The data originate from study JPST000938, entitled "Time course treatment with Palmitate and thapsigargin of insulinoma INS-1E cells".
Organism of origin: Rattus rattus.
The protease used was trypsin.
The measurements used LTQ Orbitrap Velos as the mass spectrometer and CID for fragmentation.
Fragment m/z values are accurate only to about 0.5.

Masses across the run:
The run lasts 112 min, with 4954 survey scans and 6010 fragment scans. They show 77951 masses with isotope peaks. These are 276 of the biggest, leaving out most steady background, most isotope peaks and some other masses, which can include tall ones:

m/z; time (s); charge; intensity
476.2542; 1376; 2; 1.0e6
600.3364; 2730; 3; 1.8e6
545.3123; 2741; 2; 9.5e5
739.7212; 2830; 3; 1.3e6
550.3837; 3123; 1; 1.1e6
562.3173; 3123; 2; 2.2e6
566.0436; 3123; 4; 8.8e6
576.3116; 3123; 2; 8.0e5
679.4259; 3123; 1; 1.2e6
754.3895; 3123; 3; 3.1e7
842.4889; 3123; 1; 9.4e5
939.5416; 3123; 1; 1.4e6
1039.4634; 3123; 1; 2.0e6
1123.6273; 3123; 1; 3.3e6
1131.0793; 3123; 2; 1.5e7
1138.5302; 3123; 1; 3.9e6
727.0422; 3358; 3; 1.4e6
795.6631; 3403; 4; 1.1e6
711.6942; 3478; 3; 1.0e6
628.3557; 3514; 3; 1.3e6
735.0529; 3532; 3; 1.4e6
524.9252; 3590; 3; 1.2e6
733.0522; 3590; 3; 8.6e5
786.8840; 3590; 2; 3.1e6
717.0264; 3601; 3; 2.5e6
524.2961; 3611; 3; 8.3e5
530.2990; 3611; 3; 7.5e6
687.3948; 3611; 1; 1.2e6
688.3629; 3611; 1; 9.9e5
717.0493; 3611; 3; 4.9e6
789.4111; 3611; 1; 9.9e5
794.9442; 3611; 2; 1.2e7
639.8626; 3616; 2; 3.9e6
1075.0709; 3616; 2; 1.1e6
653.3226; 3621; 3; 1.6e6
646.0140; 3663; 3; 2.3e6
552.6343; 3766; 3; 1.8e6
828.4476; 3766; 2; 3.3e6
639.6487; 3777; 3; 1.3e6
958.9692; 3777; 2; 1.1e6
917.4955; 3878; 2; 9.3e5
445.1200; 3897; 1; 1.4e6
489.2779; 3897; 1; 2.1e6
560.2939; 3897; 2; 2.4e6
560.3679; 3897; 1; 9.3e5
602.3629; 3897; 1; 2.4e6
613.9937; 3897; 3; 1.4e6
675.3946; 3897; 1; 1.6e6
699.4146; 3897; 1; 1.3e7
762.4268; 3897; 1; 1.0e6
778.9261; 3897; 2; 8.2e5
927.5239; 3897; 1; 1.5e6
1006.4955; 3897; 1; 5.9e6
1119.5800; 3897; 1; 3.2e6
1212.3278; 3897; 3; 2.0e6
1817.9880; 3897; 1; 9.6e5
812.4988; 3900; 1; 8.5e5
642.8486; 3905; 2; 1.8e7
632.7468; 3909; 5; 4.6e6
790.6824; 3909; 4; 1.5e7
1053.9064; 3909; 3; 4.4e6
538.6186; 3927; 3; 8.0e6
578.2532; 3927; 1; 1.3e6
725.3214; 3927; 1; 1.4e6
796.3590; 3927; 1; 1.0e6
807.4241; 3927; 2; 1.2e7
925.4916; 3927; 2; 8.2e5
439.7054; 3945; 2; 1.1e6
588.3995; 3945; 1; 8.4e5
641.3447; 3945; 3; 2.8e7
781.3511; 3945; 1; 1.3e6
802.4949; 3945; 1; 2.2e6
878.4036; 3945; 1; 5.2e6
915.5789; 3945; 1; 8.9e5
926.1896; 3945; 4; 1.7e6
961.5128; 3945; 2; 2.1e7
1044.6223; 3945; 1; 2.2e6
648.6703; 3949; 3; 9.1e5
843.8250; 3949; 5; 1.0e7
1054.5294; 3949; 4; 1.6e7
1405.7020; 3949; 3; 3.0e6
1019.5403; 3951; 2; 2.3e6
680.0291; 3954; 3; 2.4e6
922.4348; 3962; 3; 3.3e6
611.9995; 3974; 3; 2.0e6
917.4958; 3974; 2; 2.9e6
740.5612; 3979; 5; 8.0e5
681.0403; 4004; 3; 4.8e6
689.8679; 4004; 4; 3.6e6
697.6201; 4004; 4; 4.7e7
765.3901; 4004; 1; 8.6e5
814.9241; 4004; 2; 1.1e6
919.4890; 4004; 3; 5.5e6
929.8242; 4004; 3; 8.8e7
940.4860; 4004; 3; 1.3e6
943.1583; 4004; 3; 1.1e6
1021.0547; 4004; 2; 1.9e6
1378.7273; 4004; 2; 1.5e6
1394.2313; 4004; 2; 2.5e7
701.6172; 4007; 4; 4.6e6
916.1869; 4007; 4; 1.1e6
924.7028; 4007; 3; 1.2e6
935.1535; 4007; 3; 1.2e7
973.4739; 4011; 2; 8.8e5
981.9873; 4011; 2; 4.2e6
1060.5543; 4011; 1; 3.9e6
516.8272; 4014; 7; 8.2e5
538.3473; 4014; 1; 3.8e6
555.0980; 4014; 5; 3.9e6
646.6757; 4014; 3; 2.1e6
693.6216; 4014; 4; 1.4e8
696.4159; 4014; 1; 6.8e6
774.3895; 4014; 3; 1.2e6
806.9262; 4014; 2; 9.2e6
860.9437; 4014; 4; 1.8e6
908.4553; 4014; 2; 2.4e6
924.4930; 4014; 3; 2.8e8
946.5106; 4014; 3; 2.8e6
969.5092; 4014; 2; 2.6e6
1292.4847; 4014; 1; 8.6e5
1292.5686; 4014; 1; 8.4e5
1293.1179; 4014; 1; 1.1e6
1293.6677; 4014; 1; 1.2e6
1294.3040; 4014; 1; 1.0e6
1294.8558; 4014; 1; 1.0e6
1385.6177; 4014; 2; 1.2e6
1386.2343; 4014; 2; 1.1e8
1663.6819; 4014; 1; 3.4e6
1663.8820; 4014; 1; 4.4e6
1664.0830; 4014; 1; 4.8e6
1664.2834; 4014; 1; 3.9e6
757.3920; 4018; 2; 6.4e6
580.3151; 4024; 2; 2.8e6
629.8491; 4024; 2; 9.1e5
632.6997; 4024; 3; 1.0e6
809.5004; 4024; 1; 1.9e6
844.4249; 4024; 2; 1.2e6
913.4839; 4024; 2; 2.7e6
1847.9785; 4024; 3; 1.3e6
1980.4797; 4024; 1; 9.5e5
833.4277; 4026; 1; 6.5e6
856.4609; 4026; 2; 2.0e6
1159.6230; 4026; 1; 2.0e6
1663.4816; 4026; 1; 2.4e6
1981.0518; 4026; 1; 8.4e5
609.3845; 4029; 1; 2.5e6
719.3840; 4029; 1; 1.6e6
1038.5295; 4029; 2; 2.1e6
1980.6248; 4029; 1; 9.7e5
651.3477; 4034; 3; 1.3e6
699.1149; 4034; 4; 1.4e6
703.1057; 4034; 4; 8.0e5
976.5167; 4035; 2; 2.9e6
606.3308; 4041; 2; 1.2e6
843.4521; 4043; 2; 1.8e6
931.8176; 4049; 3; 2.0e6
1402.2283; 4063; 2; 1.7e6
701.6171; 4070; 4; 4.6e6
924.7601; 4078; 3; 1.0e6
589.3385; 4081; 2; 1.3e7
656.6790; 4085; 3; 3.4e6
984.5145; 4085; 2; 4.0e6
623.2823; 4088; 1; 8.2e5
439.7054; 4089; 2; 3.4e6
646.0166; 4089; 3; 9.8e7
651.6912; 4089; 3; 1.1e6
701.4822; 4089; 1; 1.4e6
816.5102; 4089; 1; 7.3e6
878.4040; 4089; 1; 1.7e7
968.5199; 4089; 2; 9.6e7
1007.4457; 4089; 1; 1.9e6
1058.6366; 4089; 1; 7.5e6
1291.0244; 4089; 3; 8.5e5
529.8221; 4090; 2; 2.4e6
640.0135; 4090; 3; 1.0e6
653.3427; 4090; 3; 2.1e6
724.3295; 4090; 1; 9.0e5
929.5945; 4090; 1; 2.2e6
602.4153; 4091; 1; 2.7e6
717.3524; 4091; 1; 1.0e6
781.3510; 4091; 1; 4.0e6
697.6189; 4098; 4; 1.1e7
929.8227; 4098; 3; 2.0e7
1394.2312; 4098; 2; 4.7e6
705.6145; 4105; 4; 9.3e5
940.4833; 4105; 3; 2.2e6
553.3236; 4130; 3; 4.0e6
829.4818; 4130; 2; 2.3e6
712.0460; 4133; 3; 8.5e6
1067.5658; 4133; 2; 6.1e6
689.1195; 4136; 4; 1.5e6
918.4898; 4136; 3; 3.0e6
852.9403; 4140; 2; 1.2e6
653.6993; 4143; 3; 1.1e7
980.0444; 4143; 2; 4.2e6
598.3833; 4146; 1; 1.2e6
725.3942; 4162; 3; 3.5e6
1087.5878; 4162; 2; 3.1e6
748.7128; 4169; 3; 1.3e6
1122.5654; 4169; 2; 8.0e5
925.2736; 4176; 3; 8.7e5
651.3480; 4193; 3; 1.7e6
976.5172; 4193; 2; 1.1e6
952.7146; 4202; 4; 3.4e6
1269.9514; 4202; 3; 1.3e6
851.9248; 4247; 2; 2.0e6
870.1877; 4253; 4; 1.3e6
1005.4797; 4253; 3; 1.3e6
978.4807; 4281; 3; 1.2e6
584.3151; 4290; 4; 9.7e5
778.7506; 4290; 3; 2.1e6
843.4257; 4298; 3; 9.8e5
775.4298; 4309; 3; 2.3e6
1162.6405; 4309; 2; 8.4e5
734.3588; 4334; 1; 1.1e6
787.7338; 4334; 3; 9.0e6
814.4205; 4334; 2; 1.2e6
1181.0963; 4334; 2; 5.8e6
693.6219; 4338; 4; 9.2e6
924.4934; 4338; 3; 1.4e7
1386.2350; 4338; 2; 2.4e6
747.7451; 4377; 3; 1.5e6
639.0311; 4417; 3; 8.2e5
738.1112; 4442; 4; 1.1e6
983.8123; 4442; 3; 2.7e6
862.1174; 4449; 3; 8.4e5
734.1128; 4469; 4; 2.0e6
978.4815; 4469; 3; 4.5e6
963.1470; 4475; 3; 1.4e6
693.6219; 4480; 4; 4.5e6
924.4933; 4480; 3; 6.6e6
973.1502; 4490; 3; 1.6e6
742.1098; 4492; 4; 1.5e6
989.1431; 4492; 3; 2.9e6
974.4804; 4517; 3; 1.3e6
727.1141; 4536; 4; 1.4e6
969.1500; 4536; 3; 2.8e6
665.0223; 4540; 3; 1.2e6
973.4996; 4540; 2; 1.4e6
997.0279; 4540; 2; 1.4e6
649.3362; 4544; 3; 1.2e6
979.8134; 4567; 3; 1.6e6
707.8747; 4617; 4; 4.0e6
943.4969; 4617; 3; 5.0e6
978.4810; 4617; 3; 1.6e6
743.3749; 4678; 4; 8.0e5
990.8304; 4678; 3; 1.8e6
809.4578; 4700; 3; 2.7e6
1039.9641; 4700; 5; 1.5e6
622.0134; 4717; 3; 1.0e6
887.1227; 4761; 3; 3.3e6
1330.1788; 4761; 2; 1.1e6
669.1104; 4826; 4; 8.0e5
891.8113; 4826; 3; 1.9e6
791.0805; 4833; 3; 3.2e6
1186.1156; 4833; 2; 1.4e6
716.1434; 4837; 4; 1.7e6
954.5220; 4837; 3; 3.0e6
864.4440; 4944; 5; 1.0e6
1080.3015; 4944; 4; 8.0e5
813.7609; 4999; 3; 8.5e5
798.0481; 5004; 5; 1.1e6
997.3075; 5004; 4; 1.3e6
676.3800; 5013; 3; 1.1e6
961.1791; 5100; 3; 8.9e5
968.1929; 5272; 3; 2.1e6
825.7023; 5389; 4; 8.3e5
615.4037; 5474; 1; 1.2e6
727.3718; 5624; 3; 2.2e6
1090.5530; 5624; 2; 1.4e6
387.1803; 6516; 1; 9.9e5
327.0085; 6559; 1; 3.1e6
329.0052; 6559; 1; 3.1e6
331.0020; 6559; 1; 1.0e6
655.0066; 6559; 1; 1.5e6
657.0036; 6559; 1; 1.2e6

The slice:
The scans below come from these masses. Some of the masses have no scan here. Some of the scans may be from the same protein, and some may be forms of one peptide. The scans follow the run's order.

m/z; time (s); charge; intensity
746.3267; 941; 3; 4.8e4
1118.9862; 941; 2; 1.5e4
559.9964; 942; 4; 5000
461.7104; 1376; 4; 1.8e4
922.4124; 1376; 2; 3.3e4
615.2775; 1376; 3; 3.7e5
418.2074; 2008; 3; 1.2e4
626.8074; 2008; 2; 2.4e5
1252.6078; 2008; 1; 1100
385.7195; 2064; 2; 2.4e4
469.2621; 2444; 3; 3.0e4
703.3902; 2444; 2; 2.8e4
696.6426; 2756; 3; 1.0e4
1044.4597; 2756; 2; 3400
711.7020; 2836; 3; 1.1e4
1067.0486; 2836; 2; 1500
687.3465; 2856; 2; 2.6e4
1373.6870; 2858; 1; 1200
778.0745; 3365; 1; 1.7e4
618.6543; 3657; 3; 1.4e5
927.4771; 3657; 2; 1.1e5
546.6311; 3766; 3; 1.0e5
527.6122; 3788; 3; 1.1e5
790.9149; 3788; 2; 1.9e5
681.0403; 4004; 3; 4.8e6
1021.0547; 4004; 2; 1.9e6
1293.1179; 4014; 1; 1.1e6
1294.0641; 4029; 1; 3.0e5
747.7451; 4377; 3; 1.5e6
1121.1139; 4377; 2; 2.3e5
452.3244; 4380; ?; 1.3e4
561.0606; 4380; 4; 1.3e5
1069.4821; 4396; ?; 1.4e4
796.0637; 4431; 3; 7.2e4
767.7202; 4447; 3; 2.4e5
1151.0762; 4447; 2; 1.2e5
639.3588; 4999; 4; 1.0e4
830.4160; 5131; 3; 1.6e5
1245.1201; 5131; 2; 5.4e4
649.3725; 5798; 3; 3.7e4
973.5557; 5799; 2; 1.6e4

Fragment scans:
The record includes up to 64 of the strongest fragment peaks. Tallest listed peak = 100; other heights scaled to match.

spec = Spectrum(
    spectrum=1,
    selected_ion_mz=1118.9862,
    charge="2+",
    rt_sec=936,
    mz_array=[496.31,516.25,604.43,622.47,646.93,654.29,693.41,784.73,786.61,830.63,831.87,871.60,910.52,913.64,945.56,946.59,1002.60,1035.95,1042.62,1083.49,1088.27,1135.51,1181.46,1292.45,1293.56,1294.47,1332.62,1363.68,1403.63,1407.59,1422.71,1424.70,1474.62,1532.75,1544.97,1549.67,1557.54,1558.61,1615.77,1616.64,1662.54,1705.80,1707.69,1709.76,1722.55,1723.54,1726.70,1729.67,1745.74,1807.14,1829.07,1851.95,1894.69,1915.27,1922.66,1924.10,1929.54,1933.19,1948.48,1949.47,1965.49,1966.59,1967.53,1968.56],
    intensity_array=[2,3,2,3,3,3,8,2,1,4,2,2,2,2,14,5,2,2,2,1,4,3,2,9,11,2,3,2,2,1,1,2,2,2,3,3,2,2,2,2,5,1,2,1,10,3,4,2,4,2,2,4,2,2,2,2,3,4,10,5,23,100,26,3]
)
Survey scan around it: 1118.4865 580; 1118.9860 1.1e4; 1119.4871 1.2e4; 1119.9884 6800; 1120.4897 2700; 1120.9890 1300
Candidate: (+304.21)-STEAHDGTC(+57.02)SAQGDEDPR 90%
Peak labels:
ion	m/z
y4	516.25
y12	1292.45
y12++	646.93
b3	622.47
b4	693.41
b5	830.63
b6	945.56
b12	1549.67
b16	1965.49
y16-H2O	1726.70
b10-H2O	1332.62
b11-H2O	1403.63
b6 iso1	946.59

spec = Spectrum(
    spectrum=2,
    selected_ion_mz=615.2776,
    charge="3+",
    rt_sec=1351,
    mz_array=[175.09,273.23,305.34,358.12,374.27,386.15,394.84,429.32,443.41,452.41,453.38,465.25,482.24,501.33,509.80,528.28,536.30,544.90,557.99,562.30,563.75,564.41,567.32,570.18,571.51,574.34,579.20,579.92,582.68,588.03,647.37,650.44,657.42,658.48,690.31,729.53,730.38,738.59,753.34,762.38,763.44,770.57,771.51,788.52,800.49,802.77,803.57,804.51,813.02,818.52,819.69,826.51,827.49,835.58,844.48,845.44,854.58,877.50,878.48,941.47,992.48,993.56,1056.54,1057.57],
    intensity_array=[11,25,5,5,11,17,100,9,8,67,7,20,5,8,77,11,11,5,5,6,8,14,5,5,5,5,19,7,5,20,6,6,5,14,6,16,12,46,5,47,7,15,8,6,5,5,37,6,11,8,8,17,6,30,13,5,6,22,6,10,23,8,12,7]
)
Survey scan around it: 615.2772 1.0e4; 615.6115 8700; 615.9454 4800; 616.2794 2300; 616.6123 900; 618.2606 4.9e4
Candidate: (+304.21)-C(+57.02)VM(+15.99)DDDNEVRDR 99%
Peak labels:
ion	m/z
y1	175.09
y6	788.52
y6++	394.84
y7++	452.41
y8++	509.80
y9++	567.32
y11++	690.31
b1	465.25
b2	564.41
b4	826.51
b5	941.47
b6	1056.54
b8++	650.44
b11++	835.58
y3-NH3	429.32
y4-NH3	528.28
y5-NH3	657.42
a2	536.30
y2-NH3 or y4++	273.23
b4 iso1	827.49
b6 iso1	1057.57

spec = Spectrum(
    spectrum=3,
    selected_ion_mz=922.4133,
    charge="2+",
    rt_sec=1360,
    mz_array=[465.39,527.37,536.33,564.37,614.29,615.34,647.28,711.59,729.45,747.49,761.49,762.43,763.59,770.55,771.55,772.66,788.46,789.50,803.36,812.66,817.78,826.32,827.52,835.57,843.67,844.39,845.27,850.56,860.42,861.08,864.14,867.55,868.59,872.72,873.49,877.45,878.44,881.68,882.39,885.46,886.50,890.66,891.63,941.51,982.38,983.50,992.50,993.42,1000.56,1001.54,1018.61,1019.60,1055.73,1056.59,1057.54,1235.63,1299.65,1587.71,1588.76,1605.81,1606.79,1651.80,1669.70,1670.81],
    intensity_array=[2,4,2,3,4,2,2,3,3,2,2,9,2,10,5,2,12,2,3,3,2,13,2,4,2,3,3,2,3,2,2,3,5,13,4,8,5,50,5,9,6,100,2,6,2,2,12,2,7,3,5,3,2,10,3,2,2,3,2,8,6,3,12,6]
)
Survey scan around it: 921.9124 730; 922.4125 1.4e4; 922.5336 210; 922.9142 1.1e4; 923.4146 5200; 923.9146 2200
Same neutral mass as scan 2, in a different charge state and at about the same time. The peaks in common include scan 2's b1, b2, b4, b5, b6 and y6.
Candidate: (+304.21)-C(+57.02)VM(+15.99)DDDNEVRDR 99%
Peak labels:
ion	m/z
y6	788.46
y8	1018.61
b1	465.39
b2	564.37
b3	711.59
b4	826.32
b5	941.51
b6	1056.59
b8	1299.65
b11	1669.70
y4-H2O	527.37
y6-H2O	770.55
y7-H2O	885.46
y8-H2O	1000.56
b11-H2O	1651.80
y6 iso1	789.50
y8 iso1	1019.60
b6 iso1	1057.54
b11 iso1	1670.81

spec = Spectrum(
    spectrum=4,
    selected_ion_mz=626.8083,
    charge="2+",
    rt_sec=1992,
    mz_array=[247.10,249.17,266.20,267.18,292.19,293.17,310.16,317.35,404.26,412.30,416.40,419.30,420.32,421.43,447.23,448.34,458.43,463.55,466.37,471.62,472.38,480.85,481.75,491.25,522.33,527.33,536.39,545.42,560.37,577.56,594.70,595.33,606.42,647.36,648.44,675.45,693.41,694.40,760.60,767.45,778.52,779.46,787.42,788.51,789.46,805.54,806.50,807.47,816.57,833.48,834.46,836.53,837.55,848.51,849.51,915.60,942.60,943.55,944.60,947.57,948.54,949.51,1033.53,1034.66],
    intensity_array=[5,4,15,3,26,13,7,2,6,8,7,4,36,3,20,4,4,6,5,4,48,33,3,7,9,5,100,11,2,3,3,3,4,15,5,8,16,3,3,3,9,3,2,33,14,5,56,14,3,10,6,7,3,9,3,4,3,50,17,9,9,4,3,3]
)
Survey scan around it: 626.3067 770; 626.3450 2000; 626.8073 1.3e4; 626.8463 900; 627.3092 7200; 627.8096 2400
Candidate: (+304.21)-DADSIHQY 99%
Peak labels:
ion	m/z
y2	310.16
y3	447.23
y4	560.37
y5	647.36
y7	833.48
b1	420.32
b2	491.25
b3	606.42
b4	693.41
b5	806.50
b6	943.55
b6++	472.38
b7++	536.39
y2-H2O	292.19
b4-H2O	675.45
b5-H2O	788.51
a5	778.52
b1 iso1	421.43
y3 iso1	448.34
y5 iso1	648.44
b4 iso1	694.40
b5-H2O iso1	789.46
b5 iso1	807.47
y7 iso1	834.46
b6 iso1	944.60

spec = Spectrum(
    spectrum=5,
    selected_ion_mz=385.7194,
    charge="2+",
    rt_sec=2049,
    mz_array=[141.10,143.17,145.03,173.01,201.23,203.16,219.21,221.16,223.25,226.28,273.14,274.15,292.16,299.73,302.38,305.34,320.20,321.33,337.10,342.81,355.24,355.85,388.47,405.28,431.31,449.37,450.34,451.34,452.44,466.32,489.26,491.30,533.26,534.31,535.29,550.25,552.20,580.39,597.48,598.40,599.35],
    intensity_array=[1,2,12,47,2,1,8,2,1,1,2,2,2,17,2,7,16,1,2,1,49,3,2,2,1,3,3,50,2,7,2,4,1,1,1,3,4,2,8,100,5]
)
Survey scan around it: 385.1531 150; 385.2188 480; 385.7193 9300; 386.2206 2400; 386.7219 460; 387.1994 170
Candidate: unassigned

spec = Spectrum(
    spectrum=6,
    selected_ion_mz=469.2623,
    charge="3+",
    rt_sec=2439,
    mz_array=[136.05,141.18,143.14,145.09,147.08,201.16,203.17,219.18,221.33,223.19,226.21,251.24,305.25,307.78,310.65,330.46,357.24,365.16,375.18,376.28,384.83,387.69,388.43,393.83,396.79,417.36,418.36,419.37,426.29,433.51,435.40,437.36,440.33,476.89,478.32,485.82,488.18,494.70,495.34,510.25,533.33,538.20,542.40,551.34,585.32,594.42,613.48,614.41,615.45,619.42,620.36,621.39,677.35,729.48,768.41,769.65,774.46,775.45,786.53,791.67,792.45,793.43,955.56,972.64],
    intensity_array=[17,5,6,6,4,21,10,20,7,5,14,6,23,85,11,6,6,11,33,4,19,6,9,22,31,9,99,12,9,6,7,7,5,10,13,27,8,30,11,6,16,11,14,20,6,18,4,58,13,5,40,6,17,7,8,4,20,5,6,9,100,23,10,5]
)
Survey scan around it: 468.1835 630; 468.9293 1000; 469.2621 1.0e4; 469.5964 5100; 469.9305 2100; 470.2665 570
Candidate: (+304.21)-LN(+0.98)SGDYK(+304.21) 98%
Peak labels:
ion	m/z
y1++	226.21
y2	614.41
y2++	307.78
y3	729.48
y3++	365.16
y4	786.53
y4++	393.83
y5++	437.36
y6++	494.70
b1	418.36
b2	533.33
b3	620.36
b3++	310.65
b4	677.35
b5	792.45
b5++	396.79
b6	955.56
b6++	478.32
y4-H2O	768.41
y4-H2O++	384.83
y6-H2O++	485.82
b5-H2O++	387.69
imm(Y)	136.05
b1 iso1	419.37
y2 iso1	615.45
b3 iso1	621.39
b5 iso1	793.43

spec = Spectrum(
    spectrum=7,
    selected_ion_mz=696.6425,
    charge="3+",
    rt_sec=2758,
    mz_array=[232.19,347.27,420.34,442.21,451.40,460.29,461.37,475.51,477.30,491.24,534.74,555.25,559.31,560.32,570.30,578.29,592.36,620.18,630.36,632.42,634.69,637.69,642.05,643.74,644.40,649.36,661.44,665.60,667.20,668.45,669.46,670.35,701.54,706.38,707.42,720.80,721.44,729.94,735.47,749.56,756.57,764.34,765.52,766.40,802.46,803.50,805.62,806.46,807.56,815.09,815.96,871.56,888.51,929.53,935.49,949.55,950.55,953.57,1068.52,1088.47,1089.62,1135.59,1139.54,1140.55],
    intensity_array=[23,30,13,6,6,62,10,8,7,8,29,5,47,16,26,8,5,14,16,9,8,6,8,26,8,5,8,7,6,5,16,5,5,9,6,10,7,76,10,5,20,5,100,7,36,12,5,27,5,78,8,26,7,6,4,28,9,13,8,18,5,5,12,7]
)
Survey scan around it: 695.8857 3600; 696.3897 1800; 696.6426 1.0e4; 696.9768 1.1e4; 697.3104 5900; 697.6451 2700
Candidate: (+304.21)-DAEDAM(+15.99)DAM(+15.99)DGAVLDGR 99%
Peak labels:
ion	m/z
y2	232.19
y3	347.27
y4	460.29
y5	559.31
y6	630.36
y8	802.46
y9	949.55
y9++	475.51
y11	1135.59
y12++	642.05
b1	420.34
b2	491.24
b3	620.18
b4	735.47
b5	806.46
b6	953.57
b7	1068.52
b8	1139.54
b8++	570.30
b9++	643.74
b10++	701.54
b11++	729.94
b12++	765.52
b13++	815.09
b14++	871.56
y4-H2O	442.21
y7-H2O	669.46
b6-H2O	935.49
b11-H2O++	720.80
b12-H2O++	756.57
a3	592.36
y4 iso1	461.37
y5 iso1	560.32
y8 iso1	803.50
b5 iso1	807.56
y9 iso1	950.55
b8 iso1	1140.55

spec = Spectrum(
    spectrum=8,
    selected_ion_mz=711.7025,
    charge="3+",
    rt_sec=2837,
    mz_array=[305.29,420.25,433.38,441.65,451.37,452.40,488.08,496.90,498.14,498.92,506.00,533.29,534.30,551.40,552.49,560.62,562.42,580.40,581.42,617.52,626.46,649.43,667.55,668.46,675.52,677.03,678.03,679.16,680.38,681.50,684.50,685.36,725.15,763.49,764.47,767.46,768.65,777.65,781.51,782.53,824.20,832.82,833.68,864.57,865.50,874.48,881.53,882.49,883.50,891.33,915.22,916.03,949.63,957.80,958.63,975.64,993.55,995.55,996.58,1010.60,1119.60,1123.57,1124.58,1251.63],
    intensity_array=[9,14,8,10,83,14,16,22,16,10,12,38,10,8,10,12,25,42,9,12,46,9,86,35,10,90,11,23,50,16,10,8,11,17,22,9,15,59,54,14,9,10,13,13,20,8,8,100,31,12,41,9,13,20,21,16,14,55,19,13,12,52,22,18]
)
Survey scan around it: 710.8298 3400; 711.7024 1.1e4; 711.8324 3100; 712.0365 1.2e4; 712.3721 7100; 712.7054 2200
Candidate: (+304.21)-DIM(+15.99)SDLQQTNSEK(+304.21) 99%
Peak labels:
ion	m/z
y1	451.37
y2	580.40
y3	667.55
y4	781.51
y5	882.49
y6	1010.60
y6++	506.00
b1	420.25
b2	533.29
b3	680.38
b4	767.46
b6	995.55
b7	1123.57
b9++	677.03
b11++	777.65
y3-H2O	649.43
y4-H2O	763.49
y4-NH3	764.47
y5-NH3	865.50
y6-NH3	993.55
y6-H2O++	496.90
b7++ or y2-H2O	562.42
b8-H2O++ or y8-H2O++	617.52
b8++ or y8++	626.46
b8 or y8	1251.63
y1 iso1	452.40
b2 iso1	534.30
y2 iso1	581.42
y3 iso1	668.46
b3 iso1	681.50
y4 iso1	782.53
y5 iso1	883.50
b6 iso1	996.58
b7 iso1	1124.58

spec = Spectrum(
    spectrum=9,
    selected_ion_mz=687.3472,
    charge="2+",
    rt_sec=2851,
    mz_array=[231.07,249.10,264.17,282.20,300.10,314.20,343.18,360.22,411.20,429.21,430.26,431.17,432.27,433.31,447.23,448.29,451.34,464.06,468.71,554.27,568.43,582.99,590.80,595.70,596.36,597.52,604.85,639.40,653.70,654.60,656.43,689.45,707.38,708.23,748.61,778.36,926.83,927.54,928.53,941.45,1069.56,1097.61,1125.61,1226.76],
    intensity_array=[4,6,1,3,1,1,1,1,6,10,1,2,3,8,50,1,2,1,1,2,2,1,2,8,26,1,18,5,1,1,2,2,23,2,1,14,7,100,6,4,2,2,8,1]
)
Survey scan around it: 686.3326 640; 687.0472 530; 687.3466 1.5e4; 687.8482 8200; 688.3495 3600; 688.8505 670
Candidate: (+304.21)-QYAPYPTTE 99%
Peak labels:
ion	m/z
y2	249.10
y4	447.23
y6	707.38
y7	778.36
y8	941.45
b1	433.31
b2	596.36
b5	927.54
b7	1125.61
y2-H2O	231.07
y4-H2O	429.21
a3	639.40
y4-H2O iso1	430.26
y4 iso1	448.29
b2 iso1	597.52
y6 iso1	708.23
b5 iso1	928.53

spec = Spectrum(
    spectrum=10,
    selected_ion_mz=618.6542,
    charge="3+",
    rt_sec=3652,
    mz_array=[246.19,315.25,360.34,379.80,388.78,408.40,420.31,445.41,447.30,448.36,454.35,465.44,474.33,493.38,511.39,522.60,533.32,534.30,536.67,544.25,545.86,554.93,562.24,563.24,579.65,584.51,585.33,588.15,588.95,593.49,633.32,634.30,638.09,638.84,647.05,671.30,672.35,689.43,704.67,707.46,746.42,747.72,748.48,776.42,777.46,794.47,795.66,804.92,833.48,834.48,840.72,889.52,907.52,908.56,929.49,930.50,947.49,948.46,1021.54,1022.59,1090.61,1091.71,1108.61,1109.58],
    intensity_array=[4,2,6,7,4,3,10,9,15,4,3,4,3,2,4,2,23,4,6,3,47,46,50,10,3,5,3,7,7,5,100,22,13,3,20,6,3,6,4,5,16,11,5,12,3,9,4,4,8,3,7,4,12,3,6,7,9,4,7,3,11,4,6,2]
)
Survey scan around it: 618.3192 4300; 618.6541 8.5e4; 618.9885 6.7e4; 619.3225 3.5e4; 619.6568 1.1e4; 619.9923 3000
Candidate: (+304.21)-DISSSLNSLADSNAR 99%
Peak labels:
ion	m/z
y2	246.19
y3	360.34
y4	447.30
y5	562.24
y6	633.32
y7	746.42
y8	833.48
y9	947.49
y9++	474.33
b1	420.31
b2	533.32
b4	707.46
b5	794.47
b6	907.52
b7	1021.54
b7++	511.39
b8	1108.61
b8++	554.93
b10++	647.05
b12++	747.72
b13++	804.92
y5-H2O	544.25
y9-H2O	929.49
y9-NH3	930.50
b4-H2O	689.43
b5-H2O	776.42
b6-H2O	889.52
b8-H2O	1090.61
b8-H2O++	545.86
b10-H2O++	638.09
y4 iso1	448.36
b2 iso1	534.30
y5 iso1	563.24
y6 iso1	634.30
b5-H2O iso1	777.46
b5 iso1	795.66
y8 iso1	834.48
b6 iso1	908.56
y9 iso1	948.46
b7 iso1	1022.59
b8-H2O iso1	1091.71
b8 iso1	1109.58

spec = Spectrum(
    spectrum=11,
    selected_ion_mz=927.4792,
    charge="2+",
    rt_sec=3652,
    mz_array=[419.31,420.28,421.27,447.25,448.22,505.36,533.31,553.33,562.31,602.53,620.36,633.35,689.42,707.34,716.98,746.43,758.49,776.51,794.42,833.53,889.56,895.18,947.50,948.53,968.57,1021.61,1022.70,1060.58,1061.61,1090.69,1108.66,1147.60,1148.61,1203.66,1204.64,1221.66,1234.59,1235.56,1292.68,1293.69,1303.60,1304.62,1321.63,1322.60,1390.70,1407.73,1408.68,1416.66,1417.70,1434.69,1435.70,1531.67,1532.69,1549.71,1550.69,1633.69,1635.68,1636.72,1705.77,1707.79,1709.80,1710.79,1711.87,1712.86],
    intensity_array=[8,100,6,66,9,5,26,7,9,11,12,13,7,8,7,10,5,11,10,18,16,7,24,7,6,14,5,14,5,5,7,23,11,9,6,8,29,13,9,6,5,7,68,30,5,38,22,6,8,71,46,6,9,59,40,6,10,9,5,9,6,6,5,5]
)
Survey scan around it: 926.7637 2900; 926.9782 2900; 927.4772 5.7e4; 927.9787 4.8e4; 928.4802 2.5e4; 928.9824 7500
Same neutral mass as scan 10, at another charge and at about the same time. The peaks in common include scan 10's b7, b8, y4, y5, y6, y7, y8 and y9.
Candidate: (+304.21)-DISSSLNSLADSNAR 99%
Peak labels:
ion	m/z
y4	447.25
y5	562.31
y6	633.35
y7	746.43
y8	833.53
y9	947.50
y10	1060.58
y11	1147.60
y12	1234.59
y13	1321.63
y14	1434.69
b1	420.28
b2	533.31
b3	620.36
b4	707.34
b5	794.42
b7	1021.61
b8	1108.66
b9	1221.66
b10	1292.68
b11	1407.73
y13-H2O	1303.60
y13-NH3	1304.62
y14-H2O	1416.66
y14-NH3	1417.70
b4-H2O	689.42
b5-H2O	776.51
b6-H2O	889.56
b8-H2O	1090.69
b9-H2O	1203.66
b11-NH3	1390.70
a2	505.36
b1 iso1	421.27
y4 iso1	448.22
y9 iso1	948.53
b7 iso1	1022.70
y10 iso1	1061.61
y11 iso1	1148.61
y12 iso1	1235.56
b10 iso1	1293.69
y13 iso1	1322.60
b11 iso1	1408.68
y14 iso1	1435.70

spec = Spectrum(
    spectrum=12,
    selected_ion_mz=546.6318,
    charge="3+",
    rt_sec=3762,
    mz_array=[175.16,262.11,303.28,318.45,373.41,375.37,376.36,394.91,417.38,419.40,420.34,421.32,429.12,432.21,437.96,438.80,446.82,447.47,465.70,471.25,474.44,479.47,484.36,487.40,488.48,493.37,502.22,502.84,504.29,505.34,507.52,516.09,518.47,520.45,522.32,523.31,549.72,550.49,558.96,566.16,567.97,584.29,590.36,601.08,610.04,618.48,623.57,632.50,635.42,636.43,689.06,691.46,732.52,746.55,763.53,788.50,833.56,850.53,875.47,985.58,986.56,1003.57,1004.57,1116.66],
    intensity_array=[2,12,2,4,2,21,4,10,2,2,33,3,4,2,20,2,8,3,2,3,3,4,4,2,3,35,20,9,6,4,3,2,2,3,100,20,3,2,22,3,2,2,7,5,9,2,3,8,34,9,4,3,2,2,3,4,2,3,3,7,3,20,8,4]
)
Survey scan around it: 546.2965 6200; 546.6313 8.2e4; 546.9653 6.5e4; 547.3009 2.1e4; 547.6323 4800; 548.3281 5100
Candidate: (+304.21)-DLGTD(-18.01)SQIFISR 80%; (+304.21)-DLGT(-18.01)DSQIFISR 10%
Positional isomers that this scan does not fully resolve.
Peak labels, assuming the first:
ion	m/z
y1	175.16
y2	262.11
y3	375.37
y4	522.32
y5	635.42
y6	763.53
y7	850.53
y8++	474.44
y11++	610.04
b1	420.34
b3	590.36
b4	691.46
b5	788.50
b5++	394.91
b6	875.47
b7	1003.57
b7++	502.22
b8	1116.66
b8++	558.96
b9++	632.50
b10++	689.06
y4-H2O	504.29
b7-H2O	985.58
b7-H2O++	493.37
y3 iso1	376.36
b1 iso1	421.32
y4 iso1	523.31
y5 iso1	636.43
b7-H2O iso1	986.56
b7 iso1	1004.57

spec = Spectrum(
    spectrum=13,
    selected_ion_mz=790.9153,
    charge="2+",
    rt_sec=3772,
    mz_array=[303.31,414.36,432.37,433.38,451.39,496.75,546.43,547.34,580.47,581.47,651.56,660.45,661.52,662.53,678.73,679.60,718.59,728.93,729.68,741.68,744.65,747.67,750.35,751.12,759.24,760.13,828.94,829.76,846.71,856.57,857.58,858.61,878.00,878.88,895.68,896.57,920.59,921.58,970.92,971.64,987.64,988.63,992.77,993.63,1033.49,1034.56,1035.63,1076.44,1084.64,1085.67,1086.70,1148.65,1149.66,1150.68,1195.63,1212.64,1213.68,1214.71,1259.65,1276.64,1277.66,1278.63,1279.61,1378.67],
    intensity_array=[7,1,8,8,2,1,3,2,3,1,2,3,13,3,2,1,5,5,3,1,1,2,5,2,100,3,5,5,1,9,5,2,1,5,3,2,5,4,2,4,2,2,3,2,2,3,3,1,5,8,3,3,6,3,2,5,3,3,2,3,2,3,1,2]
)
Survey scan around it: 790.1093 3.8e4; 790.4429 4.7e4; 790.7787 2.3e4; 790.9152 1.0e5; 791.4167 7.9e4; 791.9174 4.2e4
Candidate: (+304.21)-QLDM(+15.99)ILDEQR 99%
Peak labels:
ion	m/z
y2	303.31
y3	432.37
y4	547.34
y5	660.45
y7	920.59
y8	1035.63
y9	1148.65
b1	433.38
b2	546.43
b3	661.52
b5	921.58
b6	1034.56
b7	1149.66
b8	1278.63
b3 iso1	662.53
b7 iso1	1150.68
b8 iso1	1279.61

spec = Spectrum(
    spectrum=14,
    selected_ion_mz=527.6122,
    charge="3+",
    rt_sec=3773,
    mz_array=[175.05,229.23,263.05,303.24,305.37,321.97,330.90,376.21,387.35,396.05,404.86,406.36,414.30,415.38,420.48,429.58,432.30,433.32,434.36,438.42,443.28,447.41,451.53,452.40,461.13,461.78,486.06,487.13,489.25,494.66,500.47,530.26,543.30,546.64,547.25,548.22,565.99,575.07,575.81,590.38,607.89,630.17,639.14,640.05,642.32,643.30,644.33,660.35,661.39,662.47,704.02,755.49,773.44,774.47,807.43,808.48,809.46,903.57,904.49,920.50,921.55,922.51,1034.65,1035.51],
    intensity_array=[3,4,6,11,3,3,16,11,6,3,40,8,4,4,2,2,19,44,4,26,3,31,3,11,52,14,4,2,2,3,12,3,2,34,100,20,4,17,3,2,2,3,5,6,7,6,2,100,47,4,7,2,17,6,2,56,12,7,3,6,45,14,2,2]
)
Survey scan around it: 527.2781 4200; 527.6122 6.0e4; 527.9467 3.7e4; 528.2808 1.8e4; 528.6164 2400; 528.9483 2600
Same neutral mass as scan 13, in a different charge state and at about the same time. Recurring here: scan 13's b5, b6, y2, y3, y4, y5, y7 and y8.
Candidate: (+304.21)-QLDM(+15.99)ILDEQR 99%
Peak labels:
ion	m/z
y2	303.24
y3	432.30
y4	547.25
y5	660.35
y5++	330.90
y6	773.44
y6++	387.35
y7	920.50
y8	1035.51
y9++	575.07
b1	433.32
b4	808.48
b4++	404.86
b5	921.55
b6	1034.65
b8++	640.05
b9++	704.02
y3-H2O	414.30
y4-NH3	530.26
y5-H2O	642.32
b5-H2O++ or y7-NH3++	452.40
y7++ or b5++	461.13
b1 iso1	434.36
y4 iso1	548.22
y6 iso1	774.47
b4 iso1	809.46
b5 iso1	922.51

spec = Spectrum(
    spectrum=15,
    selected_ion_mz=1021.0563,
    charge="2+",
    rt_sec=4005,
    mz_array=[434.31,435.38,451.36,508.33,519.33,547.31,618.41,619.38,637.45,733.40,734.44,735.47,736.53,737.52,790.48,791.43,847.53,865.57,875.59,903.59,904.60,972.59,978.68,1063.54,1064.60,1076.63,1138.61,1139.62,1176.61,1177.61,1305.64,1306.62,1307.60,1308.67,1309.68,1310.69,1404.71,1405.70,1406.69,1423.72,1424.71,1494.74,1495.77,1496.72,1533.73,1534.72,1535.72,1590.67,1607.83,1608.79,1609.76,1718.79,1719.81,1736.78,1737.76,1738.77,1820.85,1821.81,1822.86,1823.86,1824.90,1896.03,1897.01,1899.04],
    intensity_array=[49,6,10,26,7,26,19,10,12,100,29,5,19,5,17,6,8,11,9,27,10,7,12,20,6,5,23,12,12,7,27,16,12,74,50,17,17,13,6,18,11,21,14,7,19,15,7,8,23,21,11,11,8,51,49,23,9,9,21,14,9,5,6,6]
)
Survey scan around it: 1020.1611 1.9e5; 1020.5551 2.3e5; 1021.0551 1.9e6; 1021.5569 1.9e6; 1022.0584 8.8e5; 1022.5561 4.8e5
Candidate: (+304.21)-EIADGLC(+57.02)LEVEGK(+304.21) 99%
Peak labels:
ion	m/z
y1	451.36
y2	508.33
y3	637.45
y4	736.53
y5	865.57
y6	978.68
y7	1138.61
y9	1308.67
y10	1423.72
y11	1494.74
y12	1607.83
b1	434.31
b2	547.31
b3	618.41
b4	733.40
b5	790.48
b6	903.59
b7	1063.54
b8	1176.61
b9	1305.64
b10	1404.71
b11	1533.73
b12	1590.67
y5-H2O	847.53
a2	519.33
b1 iso1	435.38
b4 iso1	734.44
y4 iso1	737.52
b5 iso1	791.43
b6 iso1	904.60
b7 iso1	1064.60
y7 iso1	1139.62
b8 iso1	1177.61
b9 iso1	1306.62
y9 iso1	1309.68
y10 iso1	1424.71
y11 iso1	1495.77
b11 iso1	1534.72
y12 iso1	1608.79

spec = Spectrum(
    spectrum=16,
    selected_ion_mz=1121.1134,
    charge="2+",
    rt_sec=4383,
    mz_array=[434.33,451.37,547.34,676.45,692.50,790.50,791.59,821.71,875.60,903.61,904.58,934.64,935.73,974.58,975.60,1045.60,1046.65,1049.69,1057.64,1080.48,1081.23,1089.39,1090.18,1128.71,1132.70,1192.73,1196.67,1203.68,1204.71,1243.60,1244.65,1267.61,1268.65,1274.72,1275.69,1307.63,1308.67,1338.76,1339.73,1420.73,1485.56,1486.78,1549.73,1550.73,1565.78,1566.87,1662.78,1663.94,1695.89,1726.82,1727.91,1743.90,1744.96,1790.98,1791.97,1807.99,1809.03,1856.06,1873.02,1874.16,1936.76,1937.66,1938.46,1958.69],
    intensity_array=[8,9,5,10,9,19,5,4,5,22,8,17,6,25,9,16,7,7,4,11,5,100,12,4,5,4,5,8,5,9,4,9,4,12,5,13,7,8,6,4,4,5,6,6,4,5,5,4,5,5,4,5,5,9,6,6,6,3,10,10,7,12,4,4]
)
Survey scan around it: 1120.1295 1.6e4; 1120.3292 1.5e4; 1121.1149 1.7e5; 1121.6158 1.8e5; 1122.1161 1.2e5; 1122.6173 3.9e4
Candidate: (+304.21)-ELENLAAM(+15.99)DLELQK(+304.21) 99%
Peak labels:
ion	m/z
y1	451.37
y3	692.50
y4	821.71
y5	934.64
y6	1049.69
y7	1196.67
y8	1267.61
y9	1338.76
y11	1565.78
y13	1807.99
b1	434.33
b2	547.34
b3	676.45
b4	790.50
b5	903.61
b6	974.58
b7	1045.60
b8	1192.73
b9	1307.63
b10	1420.73
b11	1549.73
b12	1662.78
b13	1790.98
a5	875.60
b4 iso1	791.59
y5 iso1	935.73
b6 iso1	975.60
b7 iso1	1046.65
y8 iso1	1268.65
b9 iso1	1308.67
y9 iso1	1339.73
b11 iso1	1550.73
y11 iso1	1566.87
b12 iso1	1663.94
b13 iso1	1791.97
y13 iso1	1809.03

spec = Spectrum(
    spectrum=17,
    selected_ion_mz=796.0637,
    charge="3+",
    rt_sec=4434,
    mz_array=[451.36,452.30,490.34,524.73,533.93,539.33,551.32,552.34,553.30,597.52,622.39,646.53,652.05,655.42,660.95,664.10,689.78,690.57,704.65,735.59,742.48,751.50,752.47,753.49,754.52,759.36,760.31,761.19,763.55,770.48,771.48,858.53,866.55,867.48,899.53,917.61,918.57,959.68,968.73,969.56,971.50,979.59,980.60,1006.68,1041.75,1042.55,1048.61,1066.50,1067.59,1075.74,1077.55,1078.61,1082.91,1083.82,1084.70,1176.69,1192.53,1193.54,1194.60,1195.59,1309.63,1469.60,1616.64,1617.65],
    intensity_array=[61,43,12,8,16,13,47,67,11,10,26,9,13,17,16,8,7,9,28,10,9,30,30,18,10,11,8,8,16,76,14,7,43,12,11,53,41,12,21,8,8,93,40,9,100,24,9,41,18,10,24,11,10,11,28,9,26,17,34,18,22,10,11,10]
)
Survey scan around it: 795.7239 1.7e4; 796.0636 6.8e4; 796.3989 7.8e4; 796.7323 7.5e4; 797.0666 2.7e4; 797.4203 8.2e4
Candidate: (+304.21)-FVAEDLSQDC(+57.02)FW(+31.99)TK(+304.21) 90%
Peak labels:
ion	m/z
y1	451.36
y2	552.34
y3	770.48
y4	917.61
y5	1077.55
y5++	539.33
y6	1192.53
y7++	660.95
y8++	704.65
b2	551.32
b3	622.39
b4	751.50
b5	866.55
b6	979.59
b6++	490.34
b7	1066.50
b7++	533.93
b8	1194.60
b9	1309.63
b9++	655.42
b10	1469.60
b10++	735.59
b11	1616.64
b13++	968.73
y4-H2O	899.53
b7-H2O	1048.61
b7-H2O++	524.73
b9-H2O++	646.53
b13-H2O++ or y13-NH3++	959.68
y2 iso1	553.30
y3 iso1	771.48
b5 iso1	867.48
b6 iso1	980.60
b7 iso1	1067.59
y5 iso1	1078.61
y6 iso1	1193.54
b8 iso1	1195.59
b11 iso1	1617.65

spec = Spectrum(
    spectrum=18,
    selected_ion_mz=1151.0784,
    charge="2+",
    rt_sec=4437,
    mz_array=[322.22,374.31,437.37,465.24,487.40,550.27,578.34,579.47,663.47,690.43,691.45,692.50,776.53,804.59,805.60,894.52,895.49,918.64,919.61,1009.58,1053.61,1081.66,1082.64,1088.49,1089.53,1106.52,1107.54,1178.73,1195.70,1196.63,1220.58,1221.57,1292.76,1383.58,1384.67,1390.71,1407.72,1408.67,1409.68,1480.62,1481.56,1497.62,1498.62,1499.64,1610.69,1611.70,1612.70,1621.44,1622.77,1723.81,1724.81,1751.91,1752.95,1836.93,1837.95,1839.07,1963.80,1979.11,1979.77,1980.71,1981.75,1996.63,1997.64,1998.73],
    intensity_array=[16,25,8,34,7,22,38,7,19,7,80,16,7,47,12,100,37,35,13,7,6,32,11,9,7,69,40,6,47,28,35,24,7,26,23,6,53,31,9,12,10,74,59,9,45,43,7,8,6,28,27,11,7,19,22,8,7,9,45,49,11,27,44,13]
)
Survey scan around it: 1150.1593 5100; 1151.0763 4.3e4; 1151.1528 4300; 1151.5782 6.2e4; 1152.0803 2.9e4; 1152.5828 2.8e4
Candidate: (+304.21)-C(+57.02)LLINYNPDSQELDFR 99%
Peak labels:
ion	m/z
y2	322.22
y4	550.27
y7	894.52
y8	1009.58
y9	1106.52
y10	1220.58
y11	1383.58
y12	1497.62
y13	1610.69
y14	1723.81
y15	1836.93
b1	465.24
b2	578.34
b3	691.45
b4	804.59
b5	918.64
b6	1081.66
b7	1195.70
b8	1292.76
b9	1407.72
b11	1622.77
b12	1751.91
y9-H2O	1088.49
y12-NH3	1480.62
b7-NH3	1178.73
b9-NH3	1390.71
a3	663.47
a4	776.53
a6	1053.61
b2 iso1	579.47
b4 iso1	805.60
y7 iso1	895.49
b5 iso1	919.61
b6 iso1	1082.64
y9 iso1	1107.54
b7 iso1	1196.63
y10 iso1	1221.57
y11 iso1	1384.67
b9 iso1	1408.67
y12-NH3 iso1	1481.56
y12 iso1	1498.62
y13 iso1	1611.70
y14 iso1	1724.81
b12 iso1	1752.95
y15 iso1	1837.95

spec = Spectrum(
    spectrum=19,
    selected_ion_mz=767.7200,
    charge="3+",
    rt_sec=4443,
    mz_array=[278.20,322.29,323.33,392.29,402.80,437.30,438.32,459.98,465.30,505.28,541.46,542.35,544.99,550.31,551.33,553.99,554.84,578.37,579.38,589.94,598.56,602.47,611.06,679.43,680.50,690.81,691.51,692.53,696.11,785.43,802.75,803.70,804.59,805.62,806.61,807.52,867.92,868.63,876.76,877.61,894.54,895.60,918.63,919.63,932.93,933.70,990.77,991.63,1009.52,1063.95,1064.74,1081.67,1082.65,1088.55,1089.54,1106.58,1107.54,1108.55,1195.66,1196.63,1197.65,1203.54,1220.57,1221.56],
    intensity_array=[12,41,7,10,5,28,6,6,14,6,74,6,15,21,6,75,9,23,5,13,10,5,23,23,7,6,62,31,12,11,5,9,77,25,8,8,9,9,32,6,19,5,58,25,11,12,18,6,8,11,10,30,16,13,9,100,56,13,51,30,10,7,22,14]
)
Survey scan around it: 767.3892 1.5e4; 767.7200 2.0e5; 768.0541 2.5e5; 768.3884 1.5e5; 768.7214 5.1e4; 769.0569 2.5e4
The same neutral mass as scan 18, in a different charge state and at about the same time. Recurring here: that scan's b6, b7, y2, y4, y7, y8, y9 and y10.
Candidate: (+304.21)-C(+57.02)LLINYNPDSQELDFR 99%
Peak labels:
ion	m/z
y2	322.29
y3	437.30
y4	550.31
y5	679.43
y6	807.52
y7	894.54
y8	1009.52
y8++	505.28
y9	1106.58
y9++	553.99
y10	1220.57
y10++	611.06
b1	465.30
b2	578.37
b3	691.51
b4	804.59
b4++	402.80
b5	918.63
b5++	459.98
b6	1081.67
b6++	541.46
b7	1195.66
b7++	598.56
b12++	876.76
b13++	932.93
b14++	990.77
b15++	1063.95
y9-H2O	1088.55
y9-H2O++	544.99
y10-NH3	1203.54
y3 iso1	438.32
y4 iso1	551.33
b2 iso1	579.38
y5 iso1	680.50
b4 iso1	805.62
y7 iso1	895.60
b5 iso1	919.63
b6 iso1	1082.65
y9-H2O iso1	1089.54
y9 iso1	1107.54
b7 iso1	1196.63
y10 iso1	1221.56

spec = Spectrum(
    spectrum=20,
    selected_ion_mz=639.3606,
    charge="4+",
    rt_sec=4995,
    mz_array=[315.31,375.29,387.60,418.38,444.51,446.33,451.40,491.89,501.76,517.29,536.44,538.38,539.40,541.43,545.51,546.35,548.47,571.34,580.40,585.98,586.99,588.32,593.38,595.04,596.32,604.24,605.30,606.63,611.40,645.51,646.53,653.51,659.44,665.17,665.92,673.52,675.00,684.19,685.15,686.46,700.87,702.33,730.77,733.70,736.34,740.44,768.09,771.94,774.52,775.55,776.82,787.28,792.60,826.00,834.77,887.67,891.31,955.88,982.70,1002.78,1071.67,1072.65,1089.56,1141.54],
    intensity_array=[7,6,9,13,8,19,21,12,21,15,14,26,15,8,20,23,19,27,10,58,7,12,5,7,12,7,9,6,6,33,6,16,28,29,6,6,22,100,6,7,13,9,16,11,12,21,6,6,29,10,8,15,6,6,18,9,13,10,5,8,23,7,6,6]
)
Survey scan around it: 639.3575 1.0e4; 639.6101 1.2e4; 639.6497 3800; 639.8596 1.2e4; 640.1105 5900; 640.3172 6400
Candidate: (+304.21)-LQVELDSVTGLLNQSDSK(+304.21) 99%
Peak labels:
ion	m/z
y1	451.40
y2	538.38
y3	653.51
y4	740.44
y6	982.70
y6++	491.89
y7++	548.47
y10++	684.19
y11++	733.70
y13++	834.77
y14++	891.31
y15++	955.88
b1	418.38
b2	546.35
b4	774.52
b5	887.67
b7	1089.56
b11++	730.77
b12++	787.28
y12-H2O++	768.09
b7-H2O	1071.67
b10-H2O++	665.17
b3 or b9++	645.51
b4 iso1	775.55

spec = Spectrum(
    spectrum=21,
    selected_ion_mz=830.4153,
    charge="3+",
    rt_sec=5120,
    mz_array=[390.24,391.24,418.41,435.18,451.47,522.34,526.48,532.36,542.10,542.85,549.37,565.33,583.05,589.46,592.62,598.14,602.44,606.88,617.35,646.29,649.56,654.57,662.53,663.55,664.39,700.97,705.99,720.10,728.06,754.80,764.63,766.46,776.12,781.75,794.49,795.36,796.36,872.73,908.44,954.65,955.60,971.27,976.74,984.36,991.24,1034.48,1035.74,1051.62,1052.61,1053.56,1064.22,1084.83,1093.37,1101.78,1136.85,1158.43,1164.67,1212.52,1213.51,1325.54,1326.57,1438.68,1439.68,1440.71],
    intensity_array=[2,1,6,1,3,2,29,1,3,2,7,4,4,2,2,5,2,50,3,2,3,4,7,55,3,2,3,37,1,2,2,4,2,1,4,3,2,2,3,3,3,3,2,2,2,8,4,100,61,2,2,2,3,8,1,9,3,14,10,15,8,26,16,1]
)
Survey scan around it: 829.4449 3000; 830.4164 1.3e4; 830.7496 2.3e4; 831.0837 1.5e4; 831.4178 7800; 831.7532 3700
Candidate: (+304.21)-IM(+15.99)DNC(+57.02)EELIPEYLNFIR 99%
Peak labels:
ion	m/z
y4	549.37
y5	662.53
y8	1051.62
y8++	526.48
y9	1164.67
y9++	583.05
b1	418.41
b2	565.33
b4	794.49
b7	1212.52
b7++	606.88
b8	1325.54
b8++	663.55
b9	1438.68
b9++	720.10
b13++	971.27
b15++	1101.78
b16++	1158.43
y8-NH3	1034.48
b8-H2O++	654.57
a4	766.46
y8 iso1	1052.61
b7 iso1	1213.51
b8 iso1	1326.57
b9 iso1	1439.68

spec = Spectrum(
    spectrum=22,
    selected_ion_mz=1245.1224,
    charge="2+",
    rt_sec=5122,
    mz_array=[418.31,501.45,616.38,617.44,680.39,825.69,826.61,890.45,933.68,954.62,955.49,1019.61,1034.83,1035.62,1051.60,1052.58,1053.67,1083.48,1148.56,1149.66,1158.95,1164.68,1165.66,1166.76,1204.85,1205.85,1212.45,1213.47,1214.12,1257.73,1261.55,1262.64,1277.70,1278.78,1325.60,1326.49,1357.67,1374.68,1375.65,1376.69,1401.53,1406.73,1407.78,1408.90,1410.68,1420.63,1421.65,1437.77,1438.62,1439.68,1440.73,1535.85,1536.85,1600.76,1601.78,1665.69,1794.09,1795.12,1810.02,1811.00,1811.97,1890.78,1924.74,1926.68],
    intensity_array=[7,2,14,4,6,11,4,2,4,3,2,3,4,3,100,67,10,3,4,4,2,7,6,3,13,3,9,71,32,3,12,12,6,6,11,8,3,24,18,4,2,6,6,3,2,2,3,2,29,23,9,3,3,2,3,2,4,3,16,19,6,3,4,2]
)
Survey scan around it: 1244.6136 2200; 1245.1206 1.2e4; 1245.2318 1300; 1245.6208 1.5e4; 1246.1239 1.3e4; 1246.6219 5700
The same neutral mass as scan 21, in a different charge state and at about the same time. Recurring here: scan 21's b7, b8, b9, y8 and y9.
Candidate: (+304.21)-IM(+15.99)DNC(+57.02)EELIPEYLNFIR 99%
Peak labels:
ion	m/z
y7	954.62
y8	1051.60
y9	1164.68
y10	1277.70
y11	1406.73
y14	1810.02
b3	680.39
b6	1083.48
b7	1212.45
b8	1325.60
b9	1438.62
b9-H2O	1420.63
b9-NH3	1421.65
a9	1410.68
y7 iso1	955.49
y8 iso1	1052.58
y9 iso1	1165.66
y10 iso1	1278.78
b8 iso1	1326.49
y11 iso1	1407.78
b9 iso1	1439.68

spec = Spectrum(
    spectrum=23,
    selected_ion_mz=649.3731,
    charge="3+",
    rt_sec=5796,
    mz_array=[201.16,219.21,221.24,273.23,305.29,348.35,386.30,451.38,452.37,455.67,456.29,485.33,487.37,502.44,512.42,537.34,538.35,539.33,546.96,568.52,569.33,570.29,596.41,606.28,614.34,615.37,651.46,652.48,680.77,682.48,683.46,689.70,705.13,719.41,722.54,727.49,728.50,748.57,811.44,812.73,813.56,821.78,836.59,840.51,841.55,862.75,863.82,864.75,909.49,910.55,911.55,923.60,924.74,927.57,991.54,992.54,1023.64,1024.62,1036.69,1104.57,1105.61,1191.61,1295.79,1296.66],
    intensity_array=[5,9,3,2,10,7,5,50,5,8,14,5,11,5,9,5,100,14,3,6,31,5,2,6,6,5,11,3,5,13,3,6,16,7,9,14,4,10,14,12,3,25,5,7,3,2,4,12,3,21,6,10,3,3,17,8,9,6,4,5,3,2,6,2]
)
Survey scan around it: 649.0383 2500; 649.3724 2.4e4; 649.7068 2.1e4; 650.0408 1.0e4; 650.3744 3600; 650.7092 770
Candidate: (+304.21)-C(+47.98)IIEVLSNALSK(+304.21) 90%
Peak labels:
ion	m/z
y1	451.38
y2	538.35
y3	651.46
y4	722.54
y5	836.59
y6	923.60
y7	1036.69
y8++	568.52
y10++	689.70
b1	456.29
b2	569.33
b3	682.48
b4	811.44
b5	910.55
b6	1023.64
b6++	512.42
b9	1295.79
b10++	705.13
b11++	748.57
b7-H2O++	546.96
y1 iso1	452.37
y2 iso1	539.33
b2 iso1	570.29
y3 iso1	652.48
b3 iso1	683.46
b5 iso1	911.55
y6 iso1	924.74
b6 iso1	1024.62
b9 iso1	1296.66

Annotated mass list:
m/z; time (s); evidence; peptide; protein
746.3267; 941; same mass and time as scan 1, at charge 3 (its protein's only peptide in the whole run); (+304.21)-STEAHDGTC(+57.02)SAQGDEDPR; Txndc15 (rests on one peptide)
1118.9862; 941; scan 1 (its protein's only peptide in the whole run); (+304.21)-STEAHDGTC(+57.02)SAQGDEDPR; Txndc15 (rests on one peptide)
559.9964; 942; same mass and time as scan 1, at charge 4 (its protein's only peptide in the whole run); (+304.21)-STEAHDGTC(+57.02)SAQGDEDPR; Txndc15 (rests on one peptide)
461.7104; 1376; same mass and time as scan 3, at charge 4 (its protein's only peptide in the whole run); (+304.21)-C(+57.02)VM(+15.99)DDDNEVRDR; Copg1 (rests on one peptide)
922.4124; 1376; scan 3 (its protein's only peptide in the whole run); (+304.21)-C(+57.02)VM(+15.99)DDDNEVRDR; Copg1 (rests on one peptide)
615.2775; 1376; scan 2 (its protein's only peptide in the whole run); (+304.21)-C(+57.02)VM(+15.99)DDDNEVRDR; Copg1 (rests on one peptide)
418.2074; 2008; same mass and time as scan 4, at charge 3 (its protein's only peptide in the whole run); (+304.21)-DADSIHQY; Npepps (rests on one peptide)
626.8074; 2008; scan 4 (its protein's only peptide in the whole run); (+304.21)-DADSIHQY; Npepps (rests on one peptide)
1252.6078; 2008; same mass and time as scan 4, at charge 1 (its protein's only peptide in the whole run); (+304.21)-DADSIHQY; Npepps (rests on one peptide)
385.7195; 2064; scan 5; unknown; -
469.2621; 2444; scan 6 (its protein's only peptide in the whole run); (+304.21)-LN(+0.98)SGDYK(+304.21); Snd1 (rests on one peptide)
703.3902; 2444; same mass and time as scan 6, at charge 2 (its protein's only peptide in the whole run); (+304.21)-LN(+0.98)SGDYK(+304.21); Snd1 (rests on one peptide)
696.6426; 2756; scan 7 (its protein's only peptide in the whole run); (+304.21)-DAEDAM(+15.99)DAM(+15.99)DGAVLDGR; Srsf2 (rests on one peptide)
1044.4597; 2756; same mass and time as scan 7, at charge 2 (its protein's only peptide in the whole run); (+304.21)-DAEDAM(+15.99)DAM(+15.99)DGAVLDGR; Srsf2 (rests on one peptide)
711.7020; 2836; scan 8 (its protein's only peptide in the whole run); (+304.21)-DIM(+15.99)SDLQQTNSEK(+304.21); Utrn (rests on one peptide)
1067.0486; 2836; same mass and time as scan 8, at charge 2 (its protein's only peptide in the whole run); (+304.21)-DIM(+15.99)SDLQQTNSEK(+304.21); Utrn (rests on one peptide)
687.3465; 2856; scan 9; (+304.21)-QYAPYPTTE; Chgb
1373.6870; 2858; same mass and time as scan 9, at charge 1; (+304.21)-QYAPYPTTE; Chgb
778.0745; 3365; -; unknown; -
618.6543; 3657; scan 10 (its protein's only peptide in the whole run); (+304.21)-DISSSLNSLADSNAR; Mta2 (rests on one peptide)
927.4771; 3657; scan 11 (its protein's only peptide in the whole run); (+304.21)-DISSSLNSLADSNAR; Mta2 (rests on one peptide)
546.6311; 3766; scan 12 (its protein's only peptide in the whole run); (+304.21)-DLGTD(-18.01)SQIFISR (site uncertain); Gdi2 (rests on one peptide)
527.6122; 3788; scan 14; (+304.21)-QLDM(+15.99)ILDEQR; Lman1
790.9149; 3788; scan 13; (+304.21)-QLDM(+15.99)ILDEQR; Lman1
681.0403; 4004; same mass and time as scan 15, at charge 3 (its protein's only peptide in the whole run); (+304.21)-EIADGLC(+57.02)LEVEGK(+304.21); Tpt1 (rests on one peptide)
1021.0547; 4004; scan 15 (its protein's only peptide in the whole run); (+304.21)-EIADGLC(+57.02)LEVEGK(+304.21); Tpt1 (rests on one peptide)
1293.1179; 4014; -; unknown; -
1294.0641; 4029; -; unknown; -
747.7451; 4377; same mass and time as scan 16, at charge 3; (+304.21)-ELENLAAM(+15.99)DLELQK(+304.21); Chgb
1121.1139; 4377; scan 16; (+304.21)-ELENLAAM(+15.99)DLELQK(+304.21); Chgb
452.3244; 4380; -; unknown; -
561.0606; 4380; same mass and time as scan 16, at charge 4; (+304.21)-ELENLAAM(+15.99)DLELQK(+304.21); Chgb
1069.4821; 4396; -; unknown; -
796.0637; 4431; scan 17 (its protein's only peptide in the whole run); (+304.21)-FVAEDLSQDC(+57.02)FW(+31.99)TK(+304.21); Diaph1 (rests on one peptide)
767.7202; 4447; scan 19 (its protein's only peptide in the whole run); (+304.21)-C(+57.02)LLINYNPDSQELDFR; Ppan (rests on one peptide)
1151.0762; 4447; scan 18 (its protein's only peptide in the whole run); (+304.21)-C(+57.02)LLINYNPDSQELDFR; Ppan (rests on one peptide)
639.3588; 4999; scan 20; (+304.21)-LQVELDSVTGLLNQSDSK(+304.21); Myh9
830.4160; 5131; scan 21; (+304.21)-IM(+15.99)DNC(+57.02)EELIPEYLNFIR; Hsp90aa1
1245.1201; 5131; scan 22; (+304.21)-IM(+15.99)DNC(+57.02)EELIPEYLNFIR; Hsp90aa1
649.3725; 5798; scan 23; (+304.21)-C(+47.98)IIEVLSNALSK(+304.21); Chgb
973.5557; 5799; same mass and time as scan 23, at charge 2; (+304.21)-C(+47.98)IIEVLSNALSK(+304.21); Chgb

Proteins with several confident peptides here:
- Scans 9, 16 and 23: 3 peptides of Secretogranin-1 (Chgb, O35314, Rattus norvegicus). These scans cover residues 36-47, 500-508 and 653-666 of its 675 residues.